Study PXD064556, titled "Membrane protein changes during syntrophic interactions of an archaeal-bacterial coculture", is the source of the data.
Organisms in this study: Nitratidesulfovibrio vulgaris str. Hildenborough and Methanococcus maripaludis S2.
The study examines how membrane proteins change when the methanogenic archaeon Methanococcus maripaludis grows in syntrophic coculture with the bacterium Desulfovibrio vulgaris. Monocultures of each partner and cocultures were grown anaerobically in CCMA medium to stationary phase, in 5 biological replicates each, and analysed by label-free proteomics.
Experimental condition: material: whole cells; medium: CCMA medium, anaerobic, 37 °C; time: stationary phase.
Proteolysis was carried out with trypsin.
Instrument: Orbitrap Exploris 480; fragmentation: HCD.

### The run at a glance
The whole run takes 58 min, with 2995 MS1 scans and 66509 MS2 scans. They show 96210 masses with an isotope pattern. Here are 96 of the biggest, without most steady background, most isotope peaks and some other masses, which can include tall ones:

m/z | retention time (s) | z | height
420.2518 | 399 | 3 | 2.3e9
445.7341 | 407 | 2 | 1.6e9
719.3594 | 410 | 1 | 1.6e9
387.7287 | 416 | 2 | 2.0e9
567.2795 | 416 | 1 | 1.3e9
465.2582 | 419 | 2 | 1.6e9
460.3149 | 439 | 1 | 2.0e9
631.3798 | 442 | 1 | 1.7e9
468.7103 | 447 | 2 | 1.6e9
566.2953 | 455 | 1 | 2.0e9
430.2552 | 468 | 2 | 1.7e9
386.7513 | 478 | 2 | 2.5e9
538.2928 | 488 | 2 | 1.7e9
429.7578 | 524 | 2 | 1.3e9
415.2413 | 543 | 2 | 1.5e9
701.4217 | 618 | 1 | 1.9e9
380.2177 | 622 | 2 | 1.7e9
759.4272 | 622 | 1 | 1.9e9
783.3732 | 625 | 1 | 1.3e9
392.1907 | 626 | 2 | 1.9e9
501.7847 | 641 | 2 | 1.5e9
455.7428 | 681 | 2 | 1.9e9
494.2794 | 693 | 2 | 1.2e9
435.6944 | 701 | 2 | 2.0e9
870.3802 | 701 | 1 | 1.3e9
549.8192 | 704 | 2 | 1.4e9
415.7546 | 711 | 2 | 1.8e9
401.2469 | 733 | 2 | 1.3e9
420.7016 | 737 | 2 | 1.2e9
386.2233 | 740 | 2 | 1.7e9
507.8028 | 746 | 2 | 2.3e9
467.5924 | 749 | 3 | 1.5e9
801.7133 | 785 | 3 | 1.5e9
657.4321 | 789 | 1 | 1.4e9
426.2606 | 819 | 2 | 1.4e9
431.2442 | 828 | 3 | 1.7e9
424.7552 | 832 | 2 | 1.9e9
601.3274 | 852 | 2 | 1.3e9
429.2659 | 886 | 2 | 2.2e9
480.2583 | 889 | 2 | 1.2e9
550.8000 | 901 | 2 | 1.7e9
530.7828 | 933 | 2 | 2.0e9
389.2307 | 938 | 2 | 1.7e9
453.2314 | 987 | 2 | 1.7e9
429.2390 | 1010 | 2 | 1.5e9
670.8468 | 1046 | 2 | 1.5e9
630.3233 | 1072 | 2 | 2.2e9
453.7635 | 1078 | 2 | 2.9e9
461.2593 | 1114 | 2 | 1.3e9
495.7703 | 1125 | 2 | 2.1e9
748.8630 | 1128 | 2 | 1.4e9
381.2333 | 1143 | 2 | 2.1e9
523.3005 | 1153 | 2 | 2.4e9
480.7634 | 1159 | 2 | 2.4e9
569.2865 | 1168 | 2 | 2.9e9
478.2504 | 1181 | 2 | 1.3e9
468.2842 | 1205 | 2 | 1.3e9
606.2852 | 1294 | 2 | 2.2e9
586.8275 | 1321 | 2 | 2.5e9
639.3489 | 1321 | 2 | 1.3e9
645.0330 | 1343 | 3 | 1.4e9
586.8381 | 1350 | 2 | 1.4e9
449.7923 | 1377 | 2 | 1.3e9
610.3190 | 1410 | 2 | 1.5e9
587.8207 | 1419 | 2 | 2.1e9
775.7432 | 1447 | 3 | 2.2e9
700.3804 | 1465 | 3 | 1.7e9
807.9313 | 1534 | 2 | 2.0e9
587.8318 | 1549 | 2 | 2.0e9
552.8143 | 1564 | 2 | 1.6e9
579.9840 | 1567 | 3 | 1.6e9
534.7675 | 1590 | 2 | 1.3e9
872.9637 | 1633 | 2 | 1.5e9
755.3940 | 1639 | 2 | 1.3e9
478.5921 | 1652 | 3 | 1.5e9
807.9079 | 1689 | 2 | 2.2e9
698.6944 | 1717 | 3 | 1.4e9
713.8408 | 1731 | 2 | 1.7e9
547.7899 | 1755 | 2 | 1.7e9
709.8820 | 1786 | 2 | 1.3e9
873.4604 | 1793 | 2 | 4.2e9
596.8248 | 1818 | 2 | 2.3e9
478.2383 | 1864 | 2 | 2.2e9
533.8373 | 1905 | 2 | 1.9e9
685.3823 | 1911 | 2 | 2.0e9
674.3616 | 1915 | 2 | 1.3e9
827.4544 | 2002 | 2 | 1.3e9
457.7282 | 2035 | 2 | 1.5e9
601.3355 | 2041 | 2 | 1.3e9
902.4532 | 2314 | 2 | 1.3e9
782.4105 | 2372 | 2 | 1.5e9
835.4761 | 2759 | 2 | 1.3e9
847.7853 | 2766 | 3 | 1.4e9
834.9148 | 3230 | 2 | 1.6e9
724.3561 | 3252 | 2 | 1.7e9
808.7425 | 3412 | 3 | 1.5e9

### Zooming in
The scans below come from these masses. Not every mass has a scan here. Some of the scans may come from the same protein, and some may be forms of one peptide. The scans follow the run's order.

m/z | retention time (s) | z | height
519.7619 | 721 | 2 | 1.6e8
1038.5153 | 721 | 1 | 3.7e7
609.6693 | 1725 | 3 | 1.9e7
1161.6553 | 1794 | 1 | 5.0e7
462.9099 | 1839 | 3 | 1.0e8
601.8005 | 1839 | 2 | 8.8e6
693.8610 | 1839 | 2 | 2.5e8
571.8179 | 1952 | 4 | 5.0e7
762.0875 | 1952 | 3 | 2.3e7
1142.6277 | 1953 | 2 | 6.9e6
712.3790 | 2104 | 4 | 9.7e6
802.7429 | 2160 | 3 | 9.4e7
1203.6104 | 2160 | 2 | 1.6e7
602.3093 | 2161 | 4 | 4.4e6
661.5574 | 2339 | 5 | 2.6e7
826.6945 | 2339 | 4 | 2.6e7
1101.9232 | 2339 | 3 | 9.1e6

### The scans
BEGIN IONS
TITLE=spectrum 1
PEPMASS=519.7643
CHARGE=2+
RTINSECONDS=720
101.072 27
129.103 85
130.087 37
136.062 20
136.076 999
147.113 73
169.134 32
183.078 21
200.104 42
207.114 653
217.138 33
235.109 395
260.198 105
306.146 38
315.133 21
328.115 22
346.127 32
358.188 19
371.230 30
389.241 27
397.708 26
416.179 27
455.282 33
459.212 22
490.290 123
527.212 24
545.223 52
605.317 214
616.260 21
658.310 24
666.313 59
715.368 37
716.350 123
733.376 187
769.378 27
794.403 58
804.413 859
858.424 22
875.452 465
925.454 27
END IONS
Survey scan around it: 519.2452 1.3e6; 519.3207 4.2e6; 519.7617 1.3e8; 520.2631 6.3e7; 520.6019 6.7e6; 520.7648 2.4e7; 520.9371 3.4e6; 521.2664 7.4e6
Best match: YAAQDTELK
Posterior probability: 99%
Source protein: DUF465 domain-containing protein (DVU_1375, Q72CA8, Nitratidesulfovibrio vulgaris)
Assigned peaks: 136.076 is immonium Y | 804.413 is y7 | 207.114 is a2 | 875.452 is y8 | 235.109 is b2 | 605.317 is y5 | 733.376 is y6 | 716.350 is y6-NH3 | 490.290 is y4 | 260.198 is y2 | 129.103 is y1-H2O | 147.113 is y1 | 200.104 is internal AQ | 306.146 is b3 | 130.087 is y1-NH3 | 715.368 is y6-H2O | 346.127 is internal DTE | 371.230 is y3-H2O | 416.179 is internal AQDT | 389.241 is y3 | 101.072 is immonium Q | 328.115 is internal DTE-H2O | 459.212 is internal DTEL | 858.424 is y8-NH3 | 315.133 is internal AQD | 358.188 is y6-H2O(2+)

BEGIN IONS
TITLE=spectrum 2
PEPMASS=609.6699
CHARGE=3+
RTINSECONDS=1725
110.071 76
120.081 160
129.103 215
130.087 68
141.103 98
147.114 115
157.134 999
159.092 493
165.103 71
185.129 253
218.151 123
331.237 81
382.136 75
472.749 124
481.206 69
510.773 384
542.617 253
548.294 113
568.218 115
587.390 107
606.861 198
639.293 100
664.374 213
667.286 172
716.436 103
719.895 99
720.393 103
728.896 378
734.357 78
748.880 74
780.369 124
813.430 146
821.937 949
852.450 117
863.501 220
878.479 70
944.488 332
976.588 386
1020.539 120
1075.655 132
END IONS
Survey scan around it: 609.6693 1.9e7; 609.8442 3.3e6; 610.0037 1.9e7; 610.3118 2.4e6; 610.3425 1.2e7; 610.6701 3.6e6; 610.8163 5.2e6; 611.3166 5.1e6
Best match: ALWEDHVLFEKQLAK
Posterior probability: 99%
Source protein: DUF465 domain-containing protein (DVU_1375, Q72CA8, Nitratidesulfovibrio vulgaris)
Assigned peaks: 157.134 is a2 | 821.937 is y13(2+) | 159.092 is immonium W | 976.588 is y8 | 728.896 is y12(2+) | 185.129 is b2 | 863.501 is y7 | 129.103 is y1-H2O | 664.374 is y11(2+) | 606.861 is y10(2+) | 120.081 is immonium F | 813.430 is y13-NH3(2+) | 1075.655 is y9 | 218.151 is y2 | 568.218 is internal WEDH | 147.114 is y1 | 548.294 is y13(3+) | 587.390 is y5 | 716.436 is y6 | 720.393 is y12-H2O(2+)+i | 719.895 is y12-H2O(2+) | 331.237 is y3 | 110.071 is immonium H | 382.136 is internal EDH | 748.880 is b12(2+) | 878.479 is y14(2+) | 481.206 is internal EDHV | 130.087 is y1-NH3

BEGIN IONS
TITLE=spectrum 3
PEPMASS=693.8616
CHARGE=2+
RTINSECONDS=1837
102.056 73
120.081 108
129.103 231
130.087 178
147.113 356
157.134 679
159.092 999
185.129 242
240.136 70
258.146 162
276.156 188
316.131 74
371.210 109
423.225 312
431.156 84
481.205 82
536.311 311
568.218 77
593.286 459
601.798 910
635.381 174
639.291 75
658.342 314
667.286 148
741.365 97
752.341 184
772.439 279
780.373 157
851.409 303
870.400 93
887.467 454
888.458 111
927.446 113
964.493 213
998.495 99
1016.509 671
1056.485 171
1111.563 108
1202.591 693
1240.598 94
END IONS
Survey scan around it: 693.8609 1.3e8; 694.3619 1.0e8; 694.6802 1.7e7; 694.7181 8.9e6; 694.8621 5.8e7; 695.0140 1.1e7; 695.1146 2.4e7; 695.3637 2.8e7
Against scan 2, the neutral mass is about 440.28 Da lighter. The peaks in common include scan 2's b2 and y1. Shifted by that mass, divided by the ion's charge: scan 2's y6 to 276.156 (y2 here), y7 to 423.225 (y3 here), y8 to 536.311 (y4 here), y9 to 635.381 (y5 here), y13(2+) to 601.798 (y9(2+) here).
Best match: ALWEDHVLFEK
Posterior probability: 99%
Source protein: DUF465 domain-containing protein (DVU_1375, Q72CA8, Nitratidesulfovibrio vulgaris)
Assigned peaks: 159.092 is immonium W | 601.798 is y9(2+) | 1202.591 is y9 | 157.134 is a2 | 1016.509 is y8 | 593.286 is y9-NH3(2+) | 887.467 is y7 | 147.113 is y1 | 658.342 is y10(2+) | 423.225 is y3 | 536.311 is y4 | 851.409 is b7 | 772.439 is y6 | 185.129 is b2 | 129.103 is y1-H2O | 964.493 is b8 | 276.156 is y2 | 752.341 is b6 | 130.087 is y1-NH3 | 635.381 is y5 | 258.146 is y2-H2O | 371.210 is b3 | 120.081 is immonium F | 1111.563 is b9 | 998.495 is y8-H2O | 1240.598 is b10 | 431.156 is internal WED | 481.205 is internal EDHV | 568.218 is internal WEDH | 316.131 is internal WE | 102.056 is immonium E

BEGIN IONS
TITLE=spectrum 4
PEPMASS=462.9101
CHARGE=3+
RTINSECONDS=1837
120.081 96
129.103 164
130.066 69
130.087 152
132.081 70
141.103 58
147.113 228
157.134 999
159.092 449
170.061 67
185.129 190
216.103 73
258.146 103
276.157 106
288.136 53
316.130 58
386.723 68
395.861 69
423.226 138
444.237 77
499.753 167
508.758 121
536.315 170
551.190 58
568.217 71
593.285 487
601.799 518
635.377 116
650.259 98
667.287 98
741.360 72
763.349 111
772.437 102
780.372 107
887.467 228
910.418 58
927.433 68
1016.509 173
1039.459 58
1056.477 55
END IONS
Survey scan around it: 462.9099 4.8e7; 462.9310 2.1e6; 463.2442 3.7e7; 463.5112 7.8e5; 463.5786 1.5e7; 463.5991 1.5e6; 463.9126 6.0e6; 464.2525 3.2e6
Same neutral mass as scan 3, in a different charge state and at about the same time. The peaks in common include scan 3's y2, y3, y4, y5, y6, y7, y8 and y9(2+).
Best match: ALWEDHVLFEK
Posterior probability: 99%
Source protein: DUF465 domain-containing protein (DVU_1375, Q72CA8, Nitratidesulfovibrio vulgaris)
Assigned peaks: 157.134 is a2 | 601.799 is y9(2+) | 593.285 is y9-NH3(2+) | 159.092 is immonium W | 147.113 is y1 | 887.467 is y7 | 185.129 is b2 | 1016.509 is y8 | 536.315 is y4 | 499.753 is y8-H2O(2+) | 129.103 is y1-H2O | 130.087 is y1-NH3 | 423.226 is y3 | 508.758 is y8(2+) | 635.377 is y5 | 276.157 is y2 | 258.146 is y2-H2O | 772.437 is y6 | 120.081 is immonium F | 444.237 is y7(2+) | 568.217 is internal WEDH | 130.066 is y2-NH3(2+) | 386.723 is y6(2+) | 316.130 is internal WE | 288.136 is internal WE-CO

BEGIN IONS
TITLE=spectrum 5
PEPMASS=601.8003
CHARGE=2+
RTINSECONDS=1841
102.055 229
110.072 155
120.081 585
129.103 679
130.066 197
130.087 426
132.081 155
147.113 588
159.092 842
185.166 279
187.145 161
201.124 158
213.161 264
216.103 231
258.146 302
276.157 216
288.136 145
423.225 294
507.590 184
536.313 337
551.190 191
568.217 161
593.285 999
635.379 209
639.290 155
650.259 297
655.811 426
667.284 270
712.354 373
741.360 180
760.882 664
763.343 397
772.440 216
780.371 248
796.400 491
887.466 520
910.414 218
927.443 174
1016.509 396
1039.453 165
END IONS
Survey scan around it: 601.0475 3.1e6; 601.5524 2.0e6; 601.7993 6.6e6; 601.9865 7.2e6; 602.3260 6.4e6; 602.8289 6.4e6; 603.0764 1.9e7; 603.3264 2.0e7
Against scan 4, the neutral mass is about 184.12 Da lighter. The two peak together, so the shorter may have broken off the longer in the ion source. Recurring here: scan 4's y1, y2, y3, y4, y5, y6, y7 and y8.
Best match: WEDHVLFEK
Posterior probability: 99%
Source protein: DUF465 domain-containing protein (DVU_1375, Q72CA8, Nitratidesulfovibrio vulgaris)
Assigned peaks: 593.285 is precursor-NH3(2+) | 159.092 is immonium W | 129.103 is y1-H2O | 147.113 is y1 | 120.081 is immonium F | 887.466 is y7 | 130.087 is y1-NH3 | 1016.509 is y8 | 536.313 is y4 | 258.146 is y2-H2O | 423.225 is y3 | 185.166 is internal VL-CO | 667.284 is b5 | 213.161 is internal VL | 780.371 is b6 | 102.055 is immonium E | 772.440 is y6 | 276.157 is y2 | 635.379 is y5 | 927.443 is b7 | 568.217 is b4 | 110.072 is immonium H | 639.290 is a5 | 288.136 is a2

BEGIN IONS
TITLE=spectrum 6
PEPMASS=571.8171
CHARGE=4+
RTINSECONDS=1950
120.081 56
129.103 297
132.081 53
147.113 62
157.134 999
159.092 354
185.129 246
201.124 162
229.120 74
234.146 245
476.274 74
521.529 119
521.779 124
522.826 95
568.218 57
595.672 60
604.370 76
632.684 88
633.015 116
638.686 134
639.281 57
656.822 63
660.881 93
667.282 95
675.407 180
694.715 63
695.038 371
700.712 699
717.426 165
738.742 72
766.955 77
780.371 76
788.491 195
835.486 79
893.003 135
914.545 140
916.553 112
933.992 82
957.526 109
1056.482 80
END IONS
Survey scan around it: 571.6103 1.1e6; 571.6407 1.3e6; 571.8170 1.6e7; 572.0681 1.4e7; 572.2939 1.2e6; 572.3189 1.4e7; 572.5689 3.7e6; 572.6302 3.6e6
Against scan 2, the neutral mass is about 457.25 Da heavier. Recurring here: scan 2's b2 and y1. Moved by the same mass, divided by the ion's charge: scan 2's y2 to 675.407 (y6 here), y3 to 788.491 (y7 here), y10(2+) to 835.486 (y14(2+) here), y11(2+) to 893.003 (y15(2+) here), y12(2+) to 957.526 (y16(2+) here).
Best match: ALWEDHVLFEKQLAKLESK
Posterior probability: 99%
Source protein: DUF465 domain-containing protein (DVU_1375, Q72CA8, Nitratidesulfovibrio vulgaris)
Assigned peaks: 157.134 is a2 | 700.712 is y17(3+) | 159.092 is immonium W | 129.103 is y1-H2O | 185.129 is b2 | 234.146 is y2 | 788.491 is y7 | 675.407 is y6 | 717.426 is y12(2+) | 893.003 is y15(2+) | 638.686 is y16(3+) | 916.553 is y8 | 957.526 is y16(2+) | 522.826 is y9(2+) | 660.881 is y11(2+) | 835.486 is y14(2+) | 766.955 is y13(2+) | 604.370 is y5 | 476.274 is y4 | 147.113 is y1 | 595.672 is y15(3+) | 568.218 is internal WEDH | 120.081 is immonium F

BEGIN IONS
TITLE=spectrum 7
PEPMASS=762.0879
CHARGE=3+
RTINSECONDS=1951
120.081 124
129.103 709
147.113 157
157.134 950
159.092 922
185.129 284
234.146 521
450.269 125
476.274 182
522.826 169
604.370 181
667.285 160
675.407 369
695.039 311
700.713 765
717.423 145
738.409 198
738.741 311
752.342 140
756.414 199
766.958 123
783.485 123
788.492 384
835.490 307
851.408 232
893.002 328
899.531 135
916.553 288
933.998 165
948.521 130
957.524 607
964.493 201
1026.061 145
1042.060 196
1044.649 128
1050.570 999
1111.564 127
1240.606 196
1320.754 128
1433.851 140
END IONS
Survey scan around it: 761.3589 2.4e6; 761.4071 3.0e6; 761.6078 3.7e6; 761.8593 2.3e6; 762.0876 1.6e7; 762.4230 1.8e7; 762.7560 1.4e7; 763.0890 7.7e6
Same neutral mass as scan 6, in a different charge state and at about the same time. Recurring here: that scan's y8, y9(2+), y12(2+), y13(2+), y14(2+), y15(2+), y16(2+) and y17(3+).
Best match: ALWEDHVLFEKQLAKLESK
Posterior probability: 99%
Source protein: DUF465 domain-containing protein (DVU_1375, Q72CA8, Nitratidesulfovibrio vulgaris)
Assigned peaks: 1050.570 is y17(2+) | 157.134 is a2 | 159.092 is immonium W | 700.713 is y17(3+) | 129.103 is y1-H2O | 957.524 is y16(2+) | 234.146 is y2 | 788.492 is y7 | 675.407 is y6 | 893.002 is y15(2+) | 738.741 is y18(3+)+i | 835.490 is y14(2+) | 916.553 is y8 | 185.129 is b2 | 851.408 is b7 | 964.493 is b8 | 756.414 is precursor-NH3(3+) | 738.409 is y18(3+) | 1042.060 is y17-NH3(2+) | 1240.606 is b10 | 476.274 is y4 | 604.370 is y5 | 522.826 is y9(2+) | 147.113 is y1 | 717.423 is y12(2+) | 1026.061 is b17(2+) | 1433.851 is y12 | 752.342 is b6 | 899.531 is y8-NH3 | 948.521 is y16-H2O(2+) | 1320.754 is y11 | 1044.649 is y9 | 1111.564 is b9 | 450.269 is y8-NH3(2+) | 120.081 is immonium F | 766.958 is y13(2+)

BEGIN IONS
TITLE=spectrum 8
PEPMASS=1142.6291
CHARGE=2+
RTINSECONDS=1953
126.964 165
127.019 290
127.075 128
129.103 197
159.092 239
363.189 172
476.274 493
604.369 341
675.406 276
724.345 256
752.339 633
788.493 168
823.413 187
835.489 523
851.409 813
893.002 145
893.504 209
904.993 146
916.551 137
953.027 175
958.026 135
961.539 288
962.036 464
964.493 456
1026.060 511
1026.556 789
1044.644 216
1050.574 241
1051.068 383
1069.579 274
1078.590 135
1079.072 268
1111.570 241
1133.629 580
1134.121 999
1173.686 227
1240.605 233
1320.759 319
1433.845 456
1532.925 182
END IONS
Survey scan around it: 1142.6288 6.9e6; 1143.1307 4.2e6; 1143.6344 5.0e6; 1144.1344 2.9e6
The same neutral mass as scan 7, in a different charge state and at about the same time. Shared peaks include that scan's y7, y8, y9, y11, y12, y14(2+), y15(2+) and y17(2+).
Best match: ALWEDHVLFEKQLAKLESK
Posterior probability: 99%
Source protein: DUF465 domain-containing protein (DVU_1375, Q72CA8, Nitratidesulfovibrio vulgaris)
Assigned peaks: 1134.121 is precursor-NH3(2+) | 851.409 is b7 | 1026.556 is b17(2+)+i | 752.339 is b6 | 1133.629 is precursor-H2O(2+) | 835.489 is y14(2+) | 1026.060 is b17(2+) | 476.274 is y4 | 962.036 is b16(2+)+i | 964.493 is b8 | 1433.845 is y12 | 1051.068 is y17(2+)+i | 604.369 is y5 | 1320.759 is y11 | 961.539 is b16(2+) | 675.406 is y6 | 1069.579 is b18(2+) | 724.345 is a6 | 1050.574 is y17(2+) | 1111.570 is b9 | 159.092 is immonium W | 1240.605 is b10 | 1173.686 is y10 | 1044.644 is y9 | 893.504 is y15(2+)+i | 129.103 is y1-H2O | 823.413 is a7 | 1532.925 is y13 | 953.027 is b16-NH3(2+) | 363.189 is y3 | 788.493 is y7 | 904.993 is b15(2+) | 893.002 is y15(2+) | 916.551 is y8

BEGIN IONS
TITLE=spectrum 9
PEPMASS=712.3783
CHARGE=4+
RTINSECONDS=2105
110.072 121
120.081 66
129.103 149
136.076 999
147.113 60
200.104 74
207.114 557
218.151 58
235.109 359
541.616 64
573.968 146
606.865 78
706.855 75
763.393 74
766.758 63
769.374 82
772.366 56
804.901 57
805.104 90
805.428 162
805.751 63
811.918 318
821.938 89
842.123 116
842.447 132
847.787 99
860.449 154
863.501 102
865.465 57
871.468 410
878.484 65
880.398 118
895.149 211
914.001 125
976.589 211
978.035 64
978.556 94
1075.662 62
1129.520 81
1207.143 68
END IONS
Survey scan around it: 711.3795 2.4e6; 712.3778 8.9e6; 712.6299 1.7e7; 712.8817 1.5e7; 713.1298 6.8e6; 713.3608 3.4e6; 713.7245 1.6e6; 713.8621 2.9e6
Compared with scan 2, the neutral mass is about 1019.50 Da heavier. The peaks in common include that scan's y1, y2, y7, y8, y9, y10(2+), y13(2+) and y14(2+).
Best match: YAAQDTELKALWEDHVLFEKQLAK
Posterior probability: 99%
Source protein: DUF465 domain-containing protein (DVU_1375, Q72CA8, Nitratidesulfovibrio vulgaris)
Assigned peaks: 136.076 is immonium Y | 207.114 is a2 | 871.468 is y22(3+) | 235.109 is b2 | 976.589 is y8 | 895.149 is y23(3+) | 129.103 is y1-H2O | 914.001 is y15(2+) | 110.072 is immonium H | 863.501 is y7 | 847.787 is y21(3+) | 805.104 is y20(3+) | 821.938 is y13(2+) | 606.865 is y10(2+) | 200.104 is internal AQ | 1207.143 is y20(2+) | 120.081 is immonium F | 878.484 is y14(2+) | 978.035 is y16(2+) | 766.758 is y19(3+) | 1075.662 is y9 | 147.113 is y1 | 218.151 is y2

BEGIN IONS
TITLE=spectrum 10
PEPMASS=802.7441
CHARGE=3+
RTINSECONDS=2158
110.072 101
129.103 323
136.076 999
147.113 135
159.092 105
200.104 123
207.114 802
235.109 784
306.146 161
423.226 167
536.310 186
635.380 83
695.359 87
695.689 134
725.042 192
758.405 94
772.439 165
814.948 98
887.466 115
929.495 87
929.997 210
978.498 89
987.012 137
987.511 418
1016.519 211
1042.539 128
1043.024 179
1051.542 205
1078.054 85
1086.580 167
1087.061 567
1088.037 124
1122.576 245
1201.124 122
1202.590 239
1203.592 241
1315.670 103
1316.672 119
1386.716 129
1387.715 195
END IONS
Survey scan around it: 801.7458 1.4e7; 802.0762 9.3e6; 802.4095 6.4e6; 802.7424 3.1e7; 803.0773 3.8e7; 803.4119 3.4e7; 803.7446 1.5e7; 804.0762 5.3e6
Against scan 9, the neutral mass is about 440.27 Da lighter. Shared peaks include that scan's b2 and y1. Moved by the same mass, divided by the ion's charge: that scan's y7 to 423.226 (y3 here), y8 to 536.310 (y4 here), y9 to 635.380 (y5 here), y20(2+) to 987.012 (y16(2+) here).
Best match: YAAQDTELKALWEDHVLFEK
Posterior probability: 99%
Source protein: DUF465 domain-containing protein (DVU_1375, Q72CA8, Nitratidesulfovibrio vulgaris)
Assigned peaks: 136.076 is immonium Y | 207.114 is a2 | 235.109 is b2 | 129.103 is y1-H2O | 1203.592 is y9+i | 1202.590 is y9 | 1016.519 is y8 | 1387.715 is y11+i | 536.310 is y4 | 423.226 is y3 | 772.439 is y6 | 306.146 is b3 | 987.012 is y16(2+) | 147.113 is y1 | 1386.716 is y11 | 200.104 is internal AQ | 1316.672 is y10+i | 887.466 is y7 | 159.092 is immonium W | 1315.670 is y10 | 110.072 is immonium H | 978.498 is y16-NH3(2+) | 929.495 is y15(2+) | 1078.054 is y18-NH3(2+) | 635.380 is y5

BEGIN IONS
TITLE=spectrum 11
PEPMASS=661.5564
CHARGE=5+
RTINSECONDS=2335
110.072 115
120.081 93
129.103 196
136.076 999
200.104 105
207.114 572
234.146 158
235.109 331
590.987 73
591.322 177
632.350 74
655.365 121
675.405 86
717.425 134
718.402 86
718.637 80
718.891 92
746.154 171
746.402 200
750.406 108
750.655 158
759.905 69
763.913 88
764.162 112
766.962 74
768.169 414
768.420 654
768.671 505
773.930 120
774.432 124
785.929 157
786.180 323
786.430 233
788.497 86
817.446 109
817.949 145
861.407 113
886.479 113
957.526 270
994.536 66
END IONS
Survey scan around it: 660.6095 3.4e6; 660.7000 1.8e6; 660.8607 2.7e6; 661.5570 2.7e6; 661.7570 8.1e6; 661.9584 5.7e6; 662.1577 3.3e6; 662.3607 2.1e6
Compared with scan 7, the neutral mass is about 1019.50 Da heavier. The peaks in common include scan 7's y2, y6, y7, y12(2+), y13(2+) and y16(2+).
Best match: YAAQDTELKALWEDHVLFEKQLAKLESK
Posterior probability: 90%
Source protein: DUF465 domain-containing protein (DVU_1375, Q72CA8, Nitratidesulfovibrio vulgaris)
Assigned peaks: 136.076 is immonium Y | 207.114 is a2 | 235.109 is b2 | 957.526 is y16(2+) | 129.103 is y1-H2O | 234.146 is y2 | 717.425 is y12(2+) | 110.072 is immonium H | 120.081 is immonium F | 675.405 is y6 | 788.497 is y7 | 766.962 is y13(2+)

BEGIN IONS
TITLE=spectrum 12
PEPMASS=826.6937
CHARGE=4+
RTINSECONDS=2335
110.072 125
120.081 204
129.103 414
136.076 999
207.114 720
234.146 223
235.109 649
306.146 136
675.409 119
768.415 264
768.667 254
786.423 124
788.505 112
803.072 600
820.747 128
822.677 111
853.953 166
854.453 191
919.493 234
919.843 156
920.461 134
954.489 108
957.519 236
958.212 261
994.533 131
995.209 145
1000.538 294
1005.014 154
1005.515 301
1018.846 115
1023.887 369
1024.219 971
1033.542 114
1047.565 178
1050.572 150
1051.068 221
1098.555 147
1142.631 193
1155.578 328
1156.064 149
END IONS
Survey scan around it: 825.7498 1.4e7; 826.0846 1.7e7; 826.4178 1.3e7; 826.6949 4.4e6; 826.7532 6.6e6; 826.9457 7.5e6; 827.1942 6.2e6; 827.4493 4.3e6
The same neutral mass as scan 11, in a different charge state and at about the same time. Shared peaks include scan 11's b2, y2, y6, y7 and y16(2+).
Best match: YAAQDTELKALWEDHVLFEKQLAKLESK
Posterior probability: 90%
Source protein: DUF465 domain-containing protein (DVU_1375, Q72CA8, Nitratidesulfovibrio vulgaris)
Assigned peaks: 136.076 is immonium Y | 1024.219 is b26(3+) | 207.114 is a2 | 235.109 is b2 | 129.103 is y1-H2O | 1023.887 is y26(3+) | 957.519 is y16(2+) | 234.146 is y2 | 1051.068 is y17(2+)+i | 120.081 is immonium F | 1142.631 is y19(2+) | 1047.565 is y27(3+) | 1050.572 is y17(2+) | 306.146 is b3 | 110.072 is immonium H | 675.409 is y6 | 788.505 is y7

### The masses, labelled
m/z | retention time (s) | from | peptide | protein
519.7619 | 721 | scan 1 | YAAQDTELK | DUF465 domain-containing protein (Q72CA8)
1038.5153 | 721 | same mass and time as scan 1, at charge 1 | YAAQDTELK | DUF465 domain-containing protein (Q72CA8)
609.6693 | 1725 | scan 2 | ALWEDHVLFEKQLAK | DUF465 domain-containing protein (Q72CA8)
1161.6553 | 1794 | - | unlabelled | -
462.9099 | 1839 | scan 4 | ALWEDHVLFEK | DUF465 domain-containing protein (Q72CA8)
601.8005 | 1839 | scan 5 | WEDHVLFEK | DUF465 domain-containing protein (Q72CA8)
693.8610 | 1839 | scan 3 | ALWEDHVLFEK | DUF465 domain-containing protein (Q72CA8)
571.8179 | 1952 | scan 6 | ALWEDHVLFEKQLAKLESK | DUF465 domain-containing protein (Q72CA8)
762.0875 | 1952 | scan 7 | ALWEDHVLFEKQLAKLESK | DUF465 domain-containing protein (Q72CA8)
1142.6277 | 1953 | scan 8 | ALWEDHVLFEKQLAKLESK | DUF465 domain-containing protein (Q72CA8)
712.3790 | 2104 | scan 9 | YAAQDTELKALWEDHVLFEKQLAK | DUF465 domain-containing protein (Q72CA8)
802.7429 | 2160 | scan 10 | YAAQDTELKALWEDHVLFEK | DUF465 domain-containing protein (Q72CA8)
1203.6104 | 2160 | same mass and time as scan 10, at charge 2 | YAAQDTELKALWEDHVLFEK | DUF465 domain-containing protein (Q72CA8)
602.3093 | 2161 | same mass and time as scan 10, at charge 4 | YAAQDTELKALWEDHVLFEK | DUF465 domain-containing protein (Q72CA8)
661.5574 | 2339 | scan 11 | YAAQDTELKALWEDHVLFEKQLAKLESK | DUF465 domain-containing protein (Q72CA8)
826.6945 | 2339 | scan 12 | YAAQDTELKALWEDHVLFEKQLAKLESK | DUF465 domain-containing protein (Q72CA8)
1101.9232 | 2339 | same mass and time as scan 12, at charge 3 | YAAQDTELKALWEDHVLFEKQLAKLESK | DUF465 domain-containing protein (Q72CA8)

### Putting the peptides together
- Scans 1, 2, 3, 4, 5, 6, 7, 8, 9, 10, 11 and 12: 8 peptides of DUF465 domain-containing protein (DVU_1375, Q72CA8, Nitratidesulfovibrio vulgaris). These scans cover residues 12-39 of its 76 residues.